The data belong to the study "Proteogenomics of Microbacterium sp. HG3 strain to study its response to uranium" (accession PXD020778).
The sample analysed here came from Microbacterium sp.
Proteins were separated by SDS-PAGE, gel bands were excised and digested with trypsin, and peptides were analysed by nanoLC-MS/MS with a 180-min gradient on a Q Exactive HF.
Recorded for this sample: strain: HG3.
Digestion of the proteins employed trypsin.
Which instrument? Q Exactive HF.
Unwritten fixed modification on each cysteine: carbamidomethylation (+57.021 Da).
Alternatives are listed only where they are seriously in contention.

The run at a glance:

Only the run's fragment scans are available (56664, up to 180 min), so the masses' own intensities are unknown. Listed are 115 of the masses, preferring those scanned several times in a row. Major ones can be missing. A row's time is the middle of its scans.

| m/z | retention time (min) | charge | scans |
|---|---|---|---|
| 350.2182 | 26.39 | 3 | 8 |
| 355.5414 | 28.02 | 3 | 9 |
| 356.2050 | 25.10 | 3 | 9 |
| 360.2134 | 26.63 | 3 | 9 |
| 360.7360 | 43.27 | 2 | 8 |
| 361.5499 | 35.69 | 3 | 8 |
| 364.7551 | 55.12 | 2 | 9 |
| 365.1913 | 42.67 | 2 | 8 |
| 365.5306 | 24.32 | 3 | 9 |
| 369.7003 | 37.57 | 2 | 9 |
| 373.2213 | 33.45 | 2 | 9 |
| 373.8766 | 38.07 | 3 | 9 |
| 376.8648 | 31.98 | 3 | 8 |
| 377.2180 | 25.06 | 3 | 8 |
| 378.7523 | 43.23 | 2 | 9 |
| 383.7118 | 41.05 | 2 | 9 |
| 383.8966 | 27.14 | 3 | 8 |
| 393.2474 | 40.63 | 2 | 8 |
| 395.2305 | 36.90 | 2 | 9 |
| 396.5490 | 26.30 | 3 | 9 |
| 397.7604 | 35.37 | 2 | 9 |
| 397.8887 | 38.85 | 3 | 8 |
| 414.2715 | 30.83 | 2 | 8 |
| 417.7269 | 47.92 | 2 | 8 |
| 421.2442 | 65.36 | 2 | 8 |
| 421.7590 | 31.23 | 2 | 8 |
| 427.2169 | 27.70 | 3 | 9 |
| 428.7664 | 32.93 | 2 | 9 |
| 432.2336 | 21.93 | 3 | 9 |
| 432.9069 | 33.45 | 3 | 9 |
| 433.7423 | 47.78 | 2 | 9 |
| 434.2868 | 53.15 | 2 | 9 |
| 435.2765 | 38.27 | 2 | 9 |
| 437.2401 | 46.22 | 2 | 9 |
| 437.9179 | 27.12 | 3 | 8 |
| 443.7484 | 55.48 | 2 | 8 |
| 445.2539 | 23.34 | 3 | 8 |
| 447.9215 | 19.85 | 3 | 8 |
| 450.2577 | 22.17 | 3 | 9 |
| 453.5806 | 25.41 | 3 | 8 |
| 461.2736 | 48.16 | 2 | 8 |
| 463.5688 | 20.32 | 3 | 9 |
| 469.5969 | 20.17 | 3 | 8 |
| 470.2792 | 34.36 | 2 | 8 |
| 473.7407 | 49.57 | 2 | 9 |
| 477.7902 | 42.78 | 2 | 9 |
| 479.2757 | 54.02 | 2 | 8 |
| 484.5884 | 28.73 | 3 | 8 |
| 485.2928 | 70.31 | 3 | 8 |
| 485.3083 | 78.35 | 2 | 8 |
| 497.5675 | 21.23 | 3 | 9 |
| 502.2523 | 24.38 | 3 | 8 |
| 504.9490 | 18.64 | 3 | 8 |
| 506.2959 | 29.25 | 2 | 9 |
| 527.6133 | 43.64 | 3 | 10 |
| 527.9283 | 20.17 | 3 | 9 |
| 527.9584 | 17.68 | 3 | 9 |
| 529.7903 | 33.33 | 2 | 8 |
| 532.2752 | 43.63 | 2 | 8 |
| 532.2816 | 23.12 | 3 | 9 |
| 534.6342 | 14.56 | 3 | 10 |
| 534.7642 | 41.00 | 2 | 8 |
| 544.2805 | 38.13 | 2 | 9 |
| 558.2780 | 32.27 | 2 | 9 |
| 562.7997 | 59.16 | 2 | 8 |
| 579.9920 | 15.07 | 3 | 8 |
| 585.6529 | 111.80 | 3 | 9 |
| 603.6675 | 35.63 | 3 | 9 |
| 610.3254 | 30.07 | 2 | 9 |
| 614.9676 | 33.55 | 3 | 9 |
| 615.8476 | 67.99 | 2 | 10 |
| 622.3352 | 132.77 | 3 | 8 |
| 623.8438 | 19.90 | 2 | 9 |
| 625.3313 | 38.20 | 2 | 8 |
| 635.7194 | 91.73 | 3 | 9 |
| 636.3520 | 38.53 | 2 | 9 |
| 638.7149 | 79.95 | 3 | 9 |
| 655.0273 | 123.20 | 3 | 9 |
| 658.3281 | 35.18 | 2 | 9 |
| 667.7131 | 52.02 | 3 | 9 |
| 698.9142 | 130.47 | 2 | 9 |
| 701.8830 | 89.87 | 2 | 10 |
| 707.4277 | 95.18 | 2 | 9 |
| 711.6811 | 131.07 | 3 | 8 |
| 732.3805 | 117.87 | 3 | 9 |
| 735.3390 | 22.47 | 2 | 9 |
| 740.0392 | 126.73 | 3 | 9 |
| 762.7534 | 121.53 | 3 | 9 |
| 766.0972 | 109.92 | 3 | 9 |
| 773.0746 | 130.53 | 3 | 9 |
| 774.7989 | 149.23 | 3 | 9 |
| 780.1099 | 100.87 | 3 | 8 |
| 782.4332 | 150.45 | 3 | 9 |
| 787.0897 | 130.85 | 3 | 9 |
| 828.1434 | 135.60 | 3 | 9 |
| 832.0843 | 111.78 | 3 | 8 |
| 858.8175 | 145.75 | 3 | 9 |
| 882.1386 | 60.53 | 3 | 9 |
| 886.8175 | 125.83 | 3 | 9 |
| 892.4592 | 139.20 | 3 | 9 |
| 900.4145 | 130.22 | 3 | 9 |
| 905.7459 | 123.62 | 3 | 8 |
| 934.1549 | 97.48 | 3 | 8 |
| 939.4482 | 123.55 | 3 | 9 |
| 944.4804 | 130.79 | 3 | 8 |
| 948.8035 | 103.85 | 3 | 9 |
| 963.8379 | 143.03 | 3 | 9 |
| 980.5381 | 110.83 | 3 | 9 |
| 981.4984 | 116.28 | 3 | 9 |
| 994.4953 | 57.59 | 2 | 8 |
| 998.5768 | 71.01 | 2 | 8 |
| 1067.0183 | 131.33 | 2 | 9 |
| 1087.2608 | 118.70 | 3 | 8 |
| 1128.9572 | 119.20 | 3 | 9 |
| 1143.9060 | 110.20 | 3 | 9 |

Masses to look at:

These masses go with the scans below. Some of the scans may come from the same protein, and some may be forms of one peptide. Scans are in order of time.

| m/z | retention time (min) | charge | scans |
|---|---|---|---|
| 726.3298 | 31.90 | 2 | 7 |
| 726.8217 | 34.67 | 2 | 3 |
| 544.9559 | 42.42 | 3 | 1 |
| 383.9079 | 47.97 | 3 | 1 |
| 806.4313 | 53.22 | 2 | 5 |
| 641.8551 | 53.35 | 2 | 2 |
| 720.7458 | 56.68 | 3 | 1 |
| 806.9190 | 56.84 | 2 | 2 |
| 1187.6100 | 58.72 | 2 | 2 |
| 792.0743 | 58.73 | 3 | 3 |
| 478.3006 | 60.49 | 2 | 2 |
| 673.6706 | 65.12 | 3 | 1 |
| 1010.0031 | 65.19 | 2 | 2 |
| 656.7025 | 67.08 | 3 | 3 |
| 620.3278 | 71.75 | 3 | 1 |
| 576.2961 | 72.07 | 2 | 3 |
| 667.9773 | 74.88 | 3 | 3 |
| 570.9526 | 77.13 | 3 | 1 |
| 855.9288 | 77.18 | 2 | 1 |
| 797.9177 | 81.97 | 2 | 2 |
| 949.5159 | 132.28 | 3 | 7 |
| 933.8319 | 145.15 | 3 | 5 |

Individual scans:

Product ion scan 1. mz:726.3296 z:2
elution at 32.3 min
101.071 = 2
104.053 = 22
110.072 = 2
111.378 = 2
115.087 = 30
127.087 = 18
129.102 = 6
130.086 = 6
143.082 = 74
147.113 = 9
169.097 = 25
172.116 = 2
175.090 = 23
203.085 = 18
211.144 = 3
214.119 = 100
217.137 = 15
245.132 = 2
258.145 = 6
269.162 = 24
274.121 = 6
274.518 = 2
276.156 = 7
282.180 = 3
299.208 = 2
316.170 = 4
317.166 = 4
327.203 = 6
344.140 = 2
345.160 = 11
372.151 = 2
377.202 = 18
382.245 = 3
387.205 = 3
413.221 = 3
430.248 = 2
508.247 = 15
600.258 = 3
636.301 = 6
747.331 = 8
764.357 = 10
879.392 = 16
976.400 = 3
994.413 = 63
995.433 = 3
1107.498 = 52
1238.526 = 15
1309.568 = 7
Candidate: AAAMLDDQQMTEK
P(correct): 99%
Close rivals: none found
Matched peaks: 147.113 is y1 +K, 276.156 is y2 +E, 377.202 is y3 +T, 508.247 is y4 +M, 636.301 is y5 +Q, 764.357 is y6 +Q, 879.392 is y7 +D, 994.413 is y8 +D, 1107.498 is y9 +L, 1238.526 is y10 +M, 1309.568 is y11 +A, 143.082 is b2 +AA, 214.119 is b3 +A, 345.160 is b4 +M, 129.102 is y1-H2O, 130.086 is y1-NH3, 258.145 is y2-H2O, 747.331 is y6-NH3, 976.400 is y8-H2O, 115.087 is a2, 317.166 is a4, 175.090 is int. AM-CO, 203.085 is int. AM, 217.137 is int. ML-CO, 245.132 is int. ML, 274.121 is int. AAM, 316.170 is int. AML, 372.151 is int. DQQ, 387.205 is int. AAML, 101.071 is imm(Q), 104.053 is imm(M)

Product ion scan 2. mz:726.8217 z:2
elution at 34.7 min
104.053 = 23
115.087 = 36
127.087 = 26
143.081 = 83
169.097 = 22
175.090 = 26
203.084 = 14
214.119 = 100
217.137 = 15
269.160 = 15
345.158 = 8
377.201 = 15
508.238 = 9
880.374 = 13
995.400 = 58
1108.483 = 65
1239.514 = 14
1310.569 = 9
Compared with scan 1, the neutral mass is about 0.98 Da heavier. Recurring here: scan 1's b2, b3, b4, y3 and y4. Moved by the same mass: scan 1's y7 to 880.374, y8 to 995.400, y9 to 1108.483, y10 to 1239.514, y11 to 1310.569.
Candidate: AAAMLDDQ[Deamidated]QMTEK
P(correct): 50%
Close rivals: AAAMLDDQQ[Deamidated]MTEK, probability 45%
The site of the modification is ambiguous.
Matched peaks (top candidate): 377.201 is y3 +TEK, 508.238 is y4 +M, 880.374 is y7 +DQ[Deamidated]Q, 995.400 is y8 +D, 1108.483 is y9 +L, 1239.514 is y10 +M, 1310.569 is y11 +A, 143.081 is b2 +AA, 214.119 is b3 +A, 345.158 is b4 +M, 115.087 is a2, 175.090 is int. AM-CO, 203.084 is int. AM, 104.053 is imm(M)

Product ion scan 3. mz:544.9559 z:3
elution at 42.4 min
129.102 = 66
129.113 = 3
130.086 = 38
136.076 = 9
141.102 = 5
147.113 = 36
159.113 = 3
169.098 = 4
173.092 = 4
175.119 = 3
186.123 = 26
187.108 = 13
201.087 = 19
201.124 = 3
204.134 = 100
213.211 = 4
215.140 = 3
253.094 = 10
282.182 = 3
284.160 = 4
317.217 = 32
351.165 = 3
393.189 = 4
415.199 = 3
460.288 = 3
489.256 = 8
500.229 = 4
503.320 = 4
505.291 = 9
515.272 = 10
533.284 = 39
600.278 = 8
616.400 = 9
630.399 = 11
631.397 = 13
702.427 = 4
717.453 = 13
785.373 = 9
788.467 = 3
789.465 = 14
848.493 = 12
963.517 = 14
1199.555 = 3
Candidate: RAFGTHDMTLSVIGK
P(correct): 99%
Close rivals: none found
Matched peaks: 147.113 is y1 +K, 204.134 is y2 +G, 317.217 is y3 +I, 159.113 is y3²⁺, 503.320 is y5 +SV, 616.400 is y6 +L, 717.453 is y7 +T, 848.493 is y8 +M, 963.517 is y9 +D, 533.284 is b5, 785.373 is b7 +HD, 393.189 is b7²⁺, 129.102 is y1-H2O, 130.086 is y1-NH3, 186.123 is y2-H2O, 187.108 is y2-NH3, 515.272 is b5-H2O, 500.229 is b9-H2O²⁺, 1199.555 is b11-H2O, 600.278 is b11-H2O²⁺, 129.113 is a1, 505.291 is a5, 201.124 is int. LS, 215.140 is int. TL, 253.094 is int. HD

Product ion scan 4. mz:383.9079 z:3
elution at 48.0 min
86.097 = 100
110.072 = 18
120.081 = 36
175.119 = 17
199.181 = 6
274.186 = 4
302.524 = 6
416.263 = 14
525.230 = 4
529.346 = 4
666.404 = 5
Candidate: ILGTVHIALGR
P(correct): 90%
Close rivals: none found
Matched peaks: 175.119 is y1 +R, 416.263 is y4 +ALG, 529.346 is y5 +I, 666.404 is y6 +H, 199.181 is a2, 86.097 is imm(L/I), 110.072 is imm(H)

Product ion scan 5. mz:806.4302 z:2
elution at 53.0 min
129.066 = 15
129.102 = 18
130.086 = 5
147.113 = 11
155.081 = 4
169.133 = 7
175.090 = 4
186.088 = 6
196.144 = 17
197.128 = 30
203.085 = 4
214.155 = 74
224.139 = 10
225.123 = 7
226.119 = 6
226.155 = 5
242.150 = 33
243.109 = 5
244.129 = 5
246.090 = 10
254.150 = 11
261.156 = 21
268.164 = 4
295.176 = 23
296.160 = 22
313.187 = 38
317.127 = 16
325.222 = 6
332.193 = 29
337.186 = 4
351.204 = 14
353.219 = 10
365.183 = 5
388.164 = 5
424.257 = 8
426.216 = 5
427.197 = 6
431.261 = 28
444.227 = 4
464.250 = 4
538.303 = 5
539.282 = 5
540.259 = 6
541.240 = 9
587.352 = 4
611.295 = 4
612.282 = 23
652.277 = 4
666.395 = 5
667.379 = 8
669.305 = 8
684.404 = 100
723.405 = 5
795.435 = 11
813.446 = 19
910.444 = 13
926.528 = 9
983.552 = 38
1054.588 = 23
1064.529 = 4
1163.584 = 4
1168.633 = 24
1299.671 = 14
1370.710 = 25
Candidate: QIAMNAGLEPGVVANK
P(correct): 99%
Close rivals: none found
Matched peaks: 147.113 is y1 +K, 261.156 is y2 +N, 332.193 is y3 +A, 431.261 is y4 +V, 587.352 is y6 +GV, 684.404 is y7 +P, 813.446 is y8 +E, 926.528 is y9 +L, 983.552 is y10 +G, 1054.588 is y11 +A, 1168.633 is y12 +N, 1299.671 is y13 +M, 1370.710 is y14 +A, 242.150 is b2 +QI, 313.187 is b3 +A, 444.227 is b4 +M, 129.102 is y1-H2O, 130.086 is y1-NH3, 244.129 is y2-NH3, 667.379 is y7-NH3, 795.435 is y8-H2O, 224.139 is b2-H2O, 225.123 is b2-NH3, 295.176 is b3-H2O, 296.160 is b3-NH3, 426.216 is b4-H2O, 427.197 is b4-NH3, 540.259 is b5-H2O, 541.240 is b5-NH3, 611.295 is b6-H2O, 612.282 is b6-NH3, 669.305 is b7-NH3, 910.444 is b9-H2O, 1163.584 is b12-H2O, 214.155 is a2, 129.066 is int. AG, 155.081 is int. PG, 175.090 is int. AM-CO, 186.088 is int. NA, 203.085 is int. AM, 243.109 is int. NAG, 246.090 is int. MN, 254.150 is int. PGV, 317.127 is int. AMN, 353.219 is int. PGVV, 388.164 is int. AMNA, 424.257 is int. PGVVA

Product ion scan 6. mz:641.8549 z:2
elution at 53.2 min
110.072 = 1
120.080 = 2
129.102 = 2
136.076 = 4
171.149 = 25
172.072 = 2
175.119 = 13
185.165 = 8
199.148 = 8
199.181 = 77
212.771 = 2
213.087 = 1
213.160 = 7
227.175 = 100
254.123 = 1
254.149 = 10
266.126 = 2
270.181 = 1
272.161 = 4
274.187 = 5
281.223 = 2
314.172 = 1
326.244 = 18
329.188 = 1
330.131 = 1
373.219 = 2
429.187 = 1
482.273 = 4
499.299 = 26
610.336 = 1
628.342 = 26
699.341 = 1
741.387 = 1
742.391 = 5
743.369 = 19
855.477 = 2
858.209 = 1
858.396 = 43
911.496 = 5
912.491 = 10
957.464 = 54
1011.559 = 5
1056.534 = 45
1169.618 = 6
Candidate: ILVVDDEPNIR
P(correct): 99%
Close rivals: none found
Matched peaks: 175.119 is y1 +R, 499.299 is y4 +PNI, 628.342 is y5 +E, 743.369 is y6 +D, 858.396 is y7 +D, 957.464 is y8 +V, 1056.534 is y9 +V, 1169.618 is y10 +L, 227.175 is b2 +IL, 326.244 is b3 +V, 482.273 is y4-NH3, 610.336 is y5-H2O, 199.181 is a2, 185.165 is int. LV-CO, 213.160 is int. LV, 314.172 is int. VVD, 330.131 is int. VDD
Likely also present: GTIVGIVPGDTPR [z=2] - 272.161 is b3, 373.219 is y3, 741.387 is y7, 911.496 is y9

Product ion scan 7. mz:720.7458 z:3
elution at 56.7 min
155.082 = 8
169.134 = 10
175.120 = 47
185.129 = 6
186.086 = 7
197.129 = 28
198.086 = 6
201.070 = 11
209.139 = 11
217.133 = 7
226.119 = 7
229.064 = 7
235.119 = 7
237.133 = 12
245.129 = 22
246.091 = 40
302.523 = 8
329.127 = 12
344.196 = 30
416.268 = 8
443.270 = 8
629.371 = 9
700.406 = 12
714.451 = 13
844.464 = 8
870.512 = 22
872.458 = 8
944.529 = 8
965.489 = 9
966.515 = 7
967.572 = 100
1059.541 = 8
Candidate: VPFVVHEANAKPGLANVLGAR as its M+1 isotope
P(correct): 90%
Close rivals: none found
Matched peaks: 175.120 is y1 +R, 416.268 is y4 +LGA, 629.371 is y6 +NV, 700.406 is y7 +A, 870.512 is y9 +GL, 967.572 is y10 +P, 197.129 is b2 +VP, 344.196 is b3 +F, 443.270 is b4 +V, 169.134 is a2, 155.082 is int. PG, 185.129 is int. LA, 186.086 is int. AN, 209.139 is int. VH-CO, 217.133 is int. PF-CO, 237.133 is int. VH, 245.129 is int. PF

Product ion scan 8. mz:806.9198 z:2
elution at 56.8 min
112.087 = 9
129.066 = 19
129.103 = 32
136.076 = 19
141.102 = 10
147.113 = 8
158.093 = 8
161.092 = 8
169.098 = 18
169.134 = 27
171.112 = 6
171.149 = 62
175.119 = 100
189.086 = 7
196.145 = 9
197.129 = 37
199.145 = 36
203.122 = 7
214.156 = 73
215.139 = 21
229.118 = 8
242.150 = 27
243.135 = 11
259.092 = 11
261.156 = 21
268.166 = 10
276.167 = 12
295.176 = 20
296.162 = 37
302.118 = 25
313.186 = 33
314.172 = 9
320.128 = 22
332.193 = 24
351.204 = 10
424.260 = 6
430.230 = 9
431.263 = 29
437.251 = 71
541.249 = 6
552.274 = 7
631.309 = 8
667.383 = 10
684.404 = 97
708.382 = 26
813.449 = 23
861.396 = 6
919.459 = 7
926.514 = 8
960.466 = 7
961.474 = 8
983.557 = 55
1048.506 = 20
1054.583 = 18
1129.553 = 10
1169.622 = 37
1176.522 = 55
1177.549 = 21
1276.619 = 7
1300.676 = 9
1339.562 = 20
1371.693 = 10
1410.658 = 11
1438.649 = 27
Relative to scan 5, this peptide measures about 0.98 Da heavier. The peaks in common include that scan's y1, y2, y3, y4, y7, y8, y10 and y11. Shifted by that mass: that scan's y12 to 1169.622, y14 to 1371.693.
Candidate: QIAMN[Deamidated]AGLEPGVVANK
P(correct): 99%
Close rivals: none found
Matched peaks: 147.113 is y1 +K, 261.156 is y2 +N, 332.193 is y3 +A, 431.263 is y4 +V, 684.404 is y7 +PGV, 813.449 is y8 +E, 983.557 is y10 +GL, 1054.583 is y11 +A, 1169.622 is y12 +N[Deamidated], 1371.693 is y14 +AM, 242.150 is b2 +QI, 313.186 is b3 +A, 129.103 is y1-H2O, 667.383 is y7-NH3, 295.176 is b3-H2O, 296.162 is b3-NH3, 541.249 is b5-H2O, 214.156 is a2

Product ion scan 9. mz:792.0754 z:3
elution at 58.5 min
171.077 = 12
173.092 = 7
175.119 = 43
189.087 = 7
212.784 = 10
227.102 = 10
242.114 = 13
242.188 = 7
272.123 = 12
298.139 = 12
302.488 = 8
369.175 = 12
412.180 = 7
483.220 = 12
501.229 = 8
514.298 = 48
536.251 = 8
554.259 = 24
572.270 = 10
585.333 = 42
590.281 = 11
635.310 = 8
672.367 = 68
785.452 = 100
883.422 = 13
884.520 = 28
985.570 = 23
Candidate: TSTASAAPEAATATSATVISAPIER
P(correct): 90%
Close rivals: none found
Matched peaks: 175.119 is y1 +R, 514.298 is y4 +PIE, 585.333 is y5 +A, 672.367 is y6 +S, 785.452 is y7 +I, 884.520 is y8 +V, 985.570 is y9 +T, 189.087 is b2 +TS, 590.281 is b7, 171.077 is b2-H2O, 272.123 is b3-H2O, 501.229 is b6-H2O, 572.270 is b7-H2O, 173.092 is int. TA, 227.102 is int. PE, 298.139 is int. APE, 369.175 is int. AAPE

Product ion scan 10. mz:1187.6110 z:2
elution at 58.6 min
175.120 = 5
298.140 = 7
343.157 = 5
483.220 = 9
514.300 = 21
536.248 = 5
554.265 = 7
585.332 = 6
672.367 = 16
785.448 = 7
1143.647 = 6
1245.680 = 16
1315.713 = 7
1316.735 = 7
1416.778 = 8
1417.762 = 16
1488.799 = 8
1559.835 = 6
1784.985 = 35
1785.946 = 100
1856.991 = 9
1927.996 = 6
The same neutral mass as scan 9, in a different charge state and at about the same time. The peaks in common include scan 9's y1, y4, y5, y6 and y7.
Candidate: TSTASAAPEAATATSATVISAPIER
P(correct): 90%
Close rivals: none found
Matched peaks: 175.120 is y1 +R, 514.300 is y4 +PIE, 585.332 is y5 +A, 672.367 is y6 +S, 785.448 is y7 +I, 1143.647 is y11, 1315.713 is y13 +AT, 1416.778 is y14 +T, 343.157 is b4-H2O, 298.140 is int. APE

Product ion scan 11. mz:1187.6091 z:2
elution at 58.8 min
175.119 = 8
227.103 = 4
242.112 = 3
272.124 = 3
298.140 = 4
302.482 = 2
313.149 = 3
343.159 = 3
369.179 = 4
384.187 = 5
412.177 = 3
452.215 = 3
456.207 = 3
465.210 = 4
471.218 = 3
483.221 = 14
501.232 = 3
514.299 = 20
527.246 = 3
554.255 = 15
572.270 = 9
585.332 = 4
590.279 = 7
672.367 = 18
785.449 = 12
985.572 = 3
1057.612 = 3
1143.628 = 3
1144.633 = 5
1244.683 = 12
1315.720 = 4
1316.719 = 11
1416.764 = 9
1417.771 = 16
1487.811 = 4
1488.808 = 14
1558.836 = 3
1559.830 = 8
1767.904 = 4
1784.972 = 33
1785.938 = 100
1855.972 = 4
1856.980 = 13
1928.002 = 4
The same neutral mass as scan 9, in a different charge state and at about the same time. Shared peaks include scan 9's b7, y1, y4, y5, y6, y7 and y9.
Candidate: TSTASAAPEAATATSATVISAPIER
P(correct): 99%
Close rivals: none found
Matched peaks: 175.119 is y1 +R, 514.299 is y4 +PIE, 585.332 is y5 +A, 672.367 is y6 +S, 785.449 is y7 +I, 985.572 is y9 +TV, 1143.628 is y11 +SA, 1244.683 is y12 +T, 1315.720 is y13 +A, 1416.764 is y14 +T, 1487.811 is y15 +A, 1558.836 is y16 +A, 1855.972 is y19 +APE, 590.279 is b7, 1767.904 is y18-NH3, 272.124 is b3-H2O, 343.159 is b4-H2O, 501.232 is b6-H2O, 572.270 is b7-H2O, 227.103 is int. PE, 298.140 is int. APE, 369.179 is int. AAPE, 1144.633 is y11+i, 1417.771 is y14+i

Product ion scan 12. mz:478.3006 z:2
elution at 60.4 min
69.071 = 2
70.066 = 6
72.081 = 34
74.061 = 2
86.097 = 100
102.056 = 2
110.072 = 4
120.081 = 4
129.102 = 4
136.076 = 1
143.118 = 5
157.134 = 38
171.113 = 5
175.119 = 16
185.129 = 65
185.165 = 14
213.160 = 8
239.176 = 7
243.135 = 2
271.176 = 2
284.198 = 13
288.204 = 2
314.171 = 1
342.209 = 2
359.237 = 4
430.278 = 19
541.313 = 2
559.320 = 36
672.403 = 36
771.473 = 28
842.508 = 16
Candidate: IAVLEAALR
P(correct): 99%
Close rivals: none found
Matched peaks: 175.119 is y1 +R, 288.204 is y2 +L, 359.237 is y3 +A, 430.278 is y4 +A, 559.320 is y5 +E, 672.403 is y6 +L, 771.473 is y7 +V, 842.508 is y8 +A, 185.129 is b2 +IA, 284.198 is b3 +V, 271.176 is y2-NH3, 541.313 is y5-H2O, 157.134 is a2, 143.118 is int. AV-CO, 171.113 is int. AV, 185.165 is int. VL-CO, 213.160 is int. VL, 243.135 is int. LE, 314.171 is int. LEA, 72.081 is imm(V), 86.097 is imm(L/I), 102.056 is imm(E)

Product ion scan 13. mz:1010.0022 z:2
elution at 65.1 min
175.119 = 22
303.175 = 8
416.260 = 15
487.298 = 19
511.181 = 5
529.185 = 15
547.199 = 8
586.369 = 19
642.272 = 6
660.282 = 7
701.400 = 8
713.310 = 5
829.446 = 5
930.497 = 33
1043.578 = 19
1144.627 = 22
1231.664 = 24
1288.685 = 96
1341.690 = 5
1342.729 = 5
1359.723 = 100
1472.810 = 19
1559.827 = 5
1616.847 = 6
Candidate: ADDTGSIAGSTLTQDVALQR
P(correct): 99%
Close rivals: none found
Matched peaks: 175.119 is y1 +R, 303.175 is y2 +Q, 416.260 is y3 +L, 487.298 is y4 +A, 586.369 is y5 +V, 701.400 is y6 +D, 829.446 is y7 +Q, 930.497 is y8 +T, 1043.578 is y9 +L, 1144.627 is y10 +T, 1231.664 is y11 +S, 1288.685 is y12 +G, 1359.723 is y13 +A, 1472.810 is y14 +I, 1559.827 is y15 +S, 1616.847 is y16 +G, 547.199 is b6, 660.282 is b7 +I, 1341.690 is y13-H2O, 529.185 is b6-H2O, 642.272 is b7-H2O, 713.310 is b8-H2O

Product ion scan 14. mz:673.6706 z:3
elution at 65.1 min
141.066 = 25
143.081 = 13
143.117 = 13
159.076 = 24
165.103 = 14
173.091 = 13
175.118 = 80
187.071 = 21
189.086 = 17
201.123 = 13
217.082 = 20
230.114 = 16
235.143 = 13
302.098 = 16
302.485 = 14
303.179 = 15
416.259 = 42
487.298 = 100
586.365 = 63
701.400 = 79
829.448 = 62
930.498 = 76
The same neutral mass as scan 13, at another charge and at about the same time. Shared peaks include scan 13's y1, y2, y3, y4, y5, y6, y7 and y8.
Candidate: ADDTGSIAGSTLTQDVALQR
P(correct): 99%
Close rivals: none found
Matched peaks: 175.118 is y1 +R, 303.179 is y2 +Q, 416.259 is y3 +L, 487.298 is y4 +A, 586.365 is y5 +V, 701.400 is y6 +D, 829.448 is y7 +Q, 930.498 is y8 +T, 187.071 is b2 +AD, 302.098 is b3 +D, 159.076 is a2, 189.086 is int. ST, 201.123 is int. SI, 217.082 is int. DT, 230.114 is int. TQ

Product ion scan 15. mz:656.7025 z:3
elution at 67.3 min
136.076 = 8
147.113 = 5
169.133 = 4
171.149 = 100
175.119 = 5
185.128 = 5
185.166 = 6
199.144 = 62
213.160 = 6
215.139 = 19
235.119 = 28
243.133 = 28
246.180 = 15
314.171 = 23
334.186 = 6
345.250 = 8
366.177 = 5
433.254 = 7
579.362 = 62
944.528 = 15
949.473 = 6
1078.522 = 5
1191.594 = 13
Candidate: VVLEAIADNVHLDPHVVK
P(correct): 90%
Close rivals: none found
Matched peaks: 147.113 is y1 +K, 246.180 is y2 +V, 345.250 is y3 +V, 579.362 is y5 +PH, 944.528 is y8 +HLD, 199.144 is b2 +VV, 171.149 is a2, 185.128 is int. AI, 185.166 is int. VL-CO, 213.160 is int. VL, 215.139 is int. LE-CO, 235.119 is int. PH, 243.133 is int. LE, 314.171 is int. LEA, 334.186 is int. PHV, 366.177 is int. HLD, 433.254 is int. PHVV

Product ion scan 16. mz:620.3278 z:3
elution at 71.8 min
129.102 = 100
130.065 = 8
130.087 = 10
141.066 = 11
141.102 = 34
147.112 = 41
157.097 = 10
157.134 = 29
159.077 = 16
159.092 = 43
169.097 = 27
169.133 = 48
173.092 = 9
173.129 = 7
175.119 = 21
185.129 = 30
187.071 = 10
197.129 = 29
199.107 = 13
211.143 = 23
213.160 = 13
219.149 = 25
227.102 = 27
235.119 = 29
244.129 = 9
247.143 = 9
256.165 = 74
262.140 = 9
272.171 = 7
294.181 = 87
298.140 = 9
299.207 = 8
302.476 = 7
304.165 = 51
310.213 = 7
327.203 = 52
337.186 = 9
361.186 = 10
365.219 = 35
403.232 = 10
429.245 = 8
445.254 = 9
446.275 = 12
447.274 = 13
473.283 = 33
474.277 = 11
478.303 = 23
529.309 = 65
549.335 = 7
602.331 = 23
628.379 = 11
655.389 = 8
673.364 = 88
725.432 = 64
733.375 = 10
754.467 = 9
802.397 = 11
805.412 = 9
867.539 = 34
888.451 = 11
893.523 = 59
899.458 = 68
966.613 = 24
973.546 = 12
Candidate: GVFVLAATSNPEAEGLQR
P(correct): 99%
Close rivals: none found
Matched peaks: 175.119 is y1 +R, 473.283 is y4 +GLQ, 602.331 is y5 +E, 673.364 is y6 +A, 337.186 is y6²⁺, 802.397 is y7 +E, 899.458 is y8 +P, 157.097 is b2 +GV, 304.165 is b3 +F, 403.232 is b4 +V, 129.102 is a2, 244.129 is int. AAT, 256.165 is int. LAA, 298.140 is int. PEA
Likely also present: VLPHPLPLVPAPVSAVPR [z=3] - 213.160 is b2, 272.171 is y2, 310.213 is b3, 447.274 is b4, 529.309 is y5, 628.379 is y6, 725.432 is y7, 867.539 is b8, 893.523 is y9, 966.613 is b9

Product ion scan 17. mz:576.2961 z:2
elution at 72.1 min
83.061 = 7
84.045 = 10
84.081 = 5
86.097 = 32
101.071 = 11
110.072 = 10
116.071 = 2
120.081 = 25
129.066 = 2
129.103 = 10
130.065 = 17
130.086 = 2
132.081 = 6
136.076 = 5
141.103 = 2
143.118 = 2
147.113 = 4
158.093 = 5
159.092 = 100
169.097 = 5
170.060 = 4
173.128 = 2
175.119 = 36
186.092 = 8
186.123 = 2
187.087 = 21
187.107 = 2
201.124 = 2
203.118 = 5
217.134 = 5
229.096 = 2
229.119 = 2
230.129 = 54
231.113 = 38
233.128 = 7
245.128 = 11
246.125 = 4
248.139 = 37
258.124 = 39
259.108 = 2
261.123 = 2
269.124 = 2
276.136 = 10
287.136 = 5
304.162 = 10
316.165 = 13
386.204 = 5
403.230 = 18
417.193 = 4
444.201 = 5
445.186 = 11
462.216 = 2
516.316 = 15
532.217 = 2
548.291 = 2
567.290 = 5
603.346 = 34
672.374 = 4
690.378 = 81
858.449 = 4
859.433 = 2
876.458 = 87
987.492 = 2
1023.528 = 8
Candidate: QFWSSLVER
P(correct): 99%
Close rivals: none found
Matched peaks: 175.119 is y1 +R, 304.162 is y2 +E, 403.230 is y3 +V, 516.316 is y4 +L, 603.346 is y5 +S, 690.378 is y6 +S, 876.458 is y7 +W, 1023.528 is y8 +F, 276.136 is b2 +QF, 462.216 is b3 +W, 158.093 is y1-NH3, 287.136 is y2-NH3, 386.204 is y3-NH3, 672.374 is y6-H2O, 858.449 is y7-H2O, 859.433 is y7-NH3, 258.124 is b2-H2O, 259.108 is b2-NH3, 444.201 is b3-H2O, 445.186 is b3-NH3, 532.217 is b4-NH3, 101.071 is a1, 248.139 is a2, 567.290 is prec-H2O²⁺, 173.128 is int. SL-CO, 201.124 is int. SL, 229.119 is int. VE, 84.045 is imm(E-H2O), 86.097 is imm(L/I), 120.081 is imm(F), 159.092 is imm(W)

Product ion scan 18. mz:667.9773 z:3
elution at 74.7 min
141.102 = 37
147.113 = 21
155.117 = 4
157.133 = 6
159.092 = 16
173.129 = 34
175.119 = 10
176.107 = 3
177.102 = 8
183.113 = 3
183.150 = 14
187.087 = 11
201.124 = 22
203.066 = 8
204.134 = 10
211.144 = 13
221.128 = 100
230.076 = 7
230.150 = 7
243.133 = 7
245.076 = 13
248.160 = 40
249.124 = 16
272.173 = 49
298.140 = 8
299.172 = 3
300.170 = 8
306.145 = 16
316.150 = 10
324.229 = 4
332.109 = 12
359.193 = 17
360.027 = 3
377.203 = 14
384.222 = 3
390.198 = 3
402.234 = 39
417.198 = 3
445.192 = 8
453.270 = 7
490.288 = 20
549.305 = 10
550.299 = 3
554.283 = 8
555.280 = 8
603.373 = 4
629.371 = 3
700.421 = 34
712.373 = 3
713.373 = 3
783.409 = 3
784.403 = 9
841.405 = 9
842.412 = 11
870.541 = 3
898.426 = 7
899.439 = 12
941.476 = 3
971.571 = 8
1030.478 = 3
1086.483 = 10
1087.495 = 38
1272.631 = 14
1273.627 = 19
Candidate: unidentified
Part of the spectrum fits: TFGMDAYFPSAK [z=2] - 147.113 is y1, 249.124 is b2, 306.145 is b3, 402.234 is y4, 549.305 is y5, 783.409 is y7, 898.426 is y8

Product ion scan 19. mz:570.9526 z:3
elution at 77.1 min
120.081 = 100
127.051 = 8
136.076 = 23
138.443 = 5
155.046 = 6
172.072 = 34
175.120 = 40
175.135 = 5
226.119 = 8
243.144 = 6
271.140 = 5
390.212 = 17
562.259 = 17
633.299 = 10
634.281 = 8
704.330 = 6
Candidate: LAQEIYAAFAAGDGASR
P(correct): 90%
Close rivals: none found
Matched peaks: 175.120 is y1 +R, 390.212 is y4 +GAS, 562.259 is y6 +GD, 633.299 is y7 +A, 704.330 is y8 +A, 120.081 is imm(F), 136.076 is imm(Y)

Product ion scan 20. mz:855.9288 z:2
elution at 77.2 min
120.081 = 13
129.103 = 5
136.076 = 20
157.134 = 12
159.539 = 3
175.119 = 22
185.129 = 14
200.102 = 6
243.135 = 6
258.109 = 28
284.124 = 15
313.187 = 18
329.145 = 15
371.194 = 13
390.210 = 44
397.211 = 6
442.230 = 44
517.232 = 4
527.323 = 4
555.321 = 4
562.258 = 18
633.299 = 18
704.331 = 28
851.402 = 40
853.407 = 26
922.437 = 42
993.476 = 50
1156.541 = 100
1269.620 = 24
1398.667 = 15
Same neutral mass as scan 19, in a different charge state and at about the same time. The peaks in common include that scan's y1, y4, y6, y7 and y8.
Candidate: LAQEIYAAFAAGDGASR
P(correct): 99%
Close rivals: none found
Matched peaks: 175.119 is y1 +R, 390.210 is y4 +GAS, 562.258 is y6 +GD, 633.299 is y7 +A, 704.331 is y8 +A, 851.402 is y9 +F, 922.437 is y10 +A, 993.476 is y11 +A, 1156.541 is y12 +Y, 1269.620 is y13 +I, 1398.667 is y14 +E, 185.129 is b2 +LA, 313.187 is b3 +Q, 442.230 is b4 +E, 157.134 is a2, 200.102 is int. AQ, 243.135 is int. EI, 258.109 is int. QE, 329.145 is int. AQE, 371.194 is int. QEI, 120.081 is imm(F), 136.076 is imm(Y)

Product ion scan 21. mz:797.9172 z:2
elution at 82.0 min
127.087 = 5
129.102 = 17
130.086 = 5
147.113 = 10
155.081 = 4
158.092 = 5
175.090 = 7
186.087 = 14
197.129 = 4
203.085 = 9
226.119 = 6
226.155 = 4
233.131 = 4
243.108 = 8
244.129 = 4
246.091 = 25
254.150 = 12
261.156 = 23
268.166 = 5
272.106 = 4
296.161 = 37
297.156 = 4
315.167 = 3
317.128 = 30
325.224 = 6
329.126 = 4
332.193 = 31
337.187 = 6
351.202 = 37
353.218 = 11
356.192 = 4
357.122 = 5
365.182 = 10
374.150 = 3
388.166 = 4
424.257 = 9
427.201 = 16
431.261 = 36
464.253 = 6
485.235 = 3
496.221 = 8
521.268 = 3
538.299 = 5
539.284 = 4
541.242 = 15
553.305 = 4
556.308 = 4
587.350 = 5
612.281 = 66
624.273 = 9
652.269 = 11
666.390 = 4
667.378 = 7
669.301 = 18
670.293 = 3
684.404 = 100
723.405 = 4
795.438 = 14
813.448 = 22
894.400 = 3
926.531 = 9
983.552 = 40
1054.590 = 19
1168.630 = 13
Compared with scan 5, the neutral mass is about 17.03 Da lighter. The peaks in common include scan 5's y4, y6, y7, y8, y9, y10, y11 and y12. Moved by the same mass: that scan's b3 to 296.161, b4 to 427.201.
Candidate: [Gln->pyro-Glu]-QIAMNAGLEPGVVANK
P(correct): 99%
Close rivals: none found
Matched peaks: 147.113 is y1 +K, 261.156 is y2 +N, 332.193 is y3 +A, 431.261 is y4 +V, 587.350 is y6 +GV, 684.404 is y7 +P, 813.448 is y8 +E, 926.531 is y9 +L, 983.552 is y10 +G, 1054.590 is y11 +A, 1168.630 is y12 +N, 296.161 is b3 +[Gln->pyro-Glu]-QIA, 427.201 is b4 +M, 541.242 is b5 +N, 612.281 is b6 +A, 669.301 is b7 +G, 129.102 is y1-H2O, 130.086 is y1-NH3, 244.129 is y2-NH3, 315.167 is y3-NH3, 667.378 is y7-NH3, 795.438 is y8-H2O, 894.400 is b9-NH3, 197.129 is a2, 268.166 is a3, 127.087 is int. PG-CO, 155.081 is int. PG, 158.092 is int. NA-CO, 175.090 is int. AM-CO, 186.087 is int. NA, 203.085 is int. AM, 243.108 is int. NAG, 246.091 is int. MN, 254.150 is int. PGV, 317.128 is int. AMN, 353.218 is int. PGVV, 356.192 is int. NAGL, 374.150 is int. MNAG, 388.166 is int. AMNA, 424.257 is int. PGVVA, 538.299 is int. PGVVAN

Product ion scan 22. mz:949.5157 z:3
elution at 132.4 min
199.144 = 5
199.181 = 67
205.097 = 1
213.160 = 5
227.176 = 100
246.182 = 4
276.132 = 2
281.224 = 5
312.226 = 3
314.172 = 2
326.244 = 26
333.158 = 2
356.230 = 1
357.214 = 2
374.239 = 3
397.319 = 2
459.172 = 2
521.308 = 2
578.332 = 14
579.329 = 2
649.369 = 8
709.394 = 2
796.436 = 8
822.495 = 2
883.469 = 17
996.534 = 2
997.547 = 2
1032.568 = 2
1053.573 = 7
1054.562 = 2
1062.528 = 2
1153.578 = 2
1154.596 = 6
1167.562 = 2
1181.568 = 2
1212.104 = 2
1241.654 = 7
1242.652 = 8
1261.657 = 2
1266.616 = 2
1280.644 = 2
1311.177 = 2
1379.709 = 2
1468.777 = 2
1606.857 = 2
Candidate: ILVVDDEPNIRDLLSTGLSFAGFQVK
P(correct): 99%
Close rivals: none found
Matched peaks: 246.182 is y2 +VK, 374.239 is y3 +Q, 521.308 is y4 +F, 578.332 is y5 +G, 649.369 is y6 +A, 796.436 is y7 +F, 883.469 is y8 +S, 1053.573 is y10 +GL, 1241.654 is y12 +ST, 227.176 is b2 +IL, 326.244 is b3 +V, 1379.709 is b12, 356.230 is y3-H2O, 357.214 is y3-NH3, 199.181 is a2, 199.144 is int. VV, 205.097 is int. GF, 213.160 is int. LV, 276.132 is int. FQ, 312.226 is int. LVV, 314.172 is int. VVD, 333.158 is int. GFQ, 459.172 is int. VDDE, 1242.652 is y12+i

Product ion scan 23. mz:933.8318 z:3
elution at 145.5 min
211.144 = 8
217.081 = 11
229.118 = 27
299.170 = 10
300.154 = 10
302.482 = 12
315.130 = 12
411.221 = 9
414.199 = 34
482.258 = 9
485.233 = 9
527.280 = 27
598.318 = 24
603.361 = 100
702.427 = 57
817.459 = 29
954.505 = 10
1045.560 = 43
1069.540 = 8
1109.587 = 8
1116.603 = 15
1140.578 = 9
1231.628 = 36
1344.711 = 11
Candidate: unknown

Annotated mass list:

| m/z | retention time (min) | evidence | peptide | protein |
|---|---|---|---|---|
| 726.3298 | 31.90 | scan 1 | AAAMLDDQQMTEK | - |
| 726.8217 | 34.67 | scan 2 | AAAMLDDQ[Deamidated]QMTEK (site uncertain) | - |
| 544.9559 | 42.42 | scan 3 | RAFGTHDMTLSVIGK | - |
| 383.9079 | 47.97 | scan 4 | ILGTVHIALGR | - |
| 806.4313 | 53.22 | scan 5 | QIAMNAGLEPGVVANK | - |
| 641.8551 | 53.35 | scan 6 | ILVVDDEPNIR | Response regulator transcription factor (A0ACD4B3V8) |
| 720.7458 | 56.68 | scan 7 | VPFVVHEANAKPGLANVLGAR as its M+1 isotope | UDP-N-acetylglucosamine--N-acetylmuramyl-(Pentapeptide) pyrophosphoryl-undecaprenol N-acetylglucosamine transferase (A0ACD4BA64) |
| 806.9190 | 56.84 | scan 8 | QIAMN[Deamidated]AGLEPGVVANK | - |
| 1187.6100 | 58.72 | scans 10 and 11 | TSTASAAPEAATATSATVISAPIER | - |
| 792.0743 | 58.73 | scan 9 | TSTASAAPEAATATSATVISAPIER | - |
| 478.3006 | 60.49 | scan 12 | IAVLEAALR | - |
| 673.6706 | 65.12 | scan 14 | ADDTGSIAGSTLTQDVALQR | nagA |
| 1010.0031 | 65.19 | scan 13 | ADDTGSIAGSTLTQDVALQR | nagA |
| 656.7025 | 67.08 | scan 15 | VVLEAIADNVHLDPHVVK | nagA |
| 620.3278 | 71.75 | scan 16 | GVFVLAATSNPEAEGLQR | - |
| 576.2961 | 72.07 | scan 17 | QFWSSLVER | - |
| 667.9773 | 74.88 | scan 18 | no label | - |
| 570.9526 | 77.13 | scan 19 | LAQEIYAAFAAGDGASR | - |
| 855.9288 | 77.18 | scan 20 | LAQEIYAAFAAGDGASR | - |
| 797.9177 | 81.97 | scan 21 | [Gln->pyro-Glu]-QIAMNAGLEPGVVANK | - |
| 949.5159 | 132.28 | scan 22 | ILVVDDEPNIRDLLSTGLSFAGFQVK | Response regulator transcription factor (A0ACD4B3V8) |
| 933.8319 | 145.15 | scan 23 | no label | - |

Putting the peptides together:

- Scans 6 and 22: 2 peptides of Response regulator transcription factor (NMQ05_13535, A0ACD4B3V8, Microbacterium maritypicum). These scans cover residues 6-31 of its 230 residues.
- Scans 13, 14 and 15: 2 peptides of N-acetylglucosamine-6-phosphate deacetylase (nagA, A0AAD3ZYK9, Microbacterium maritypicum). These scans cover residues 251-268 and 311-330 of its 390 residues.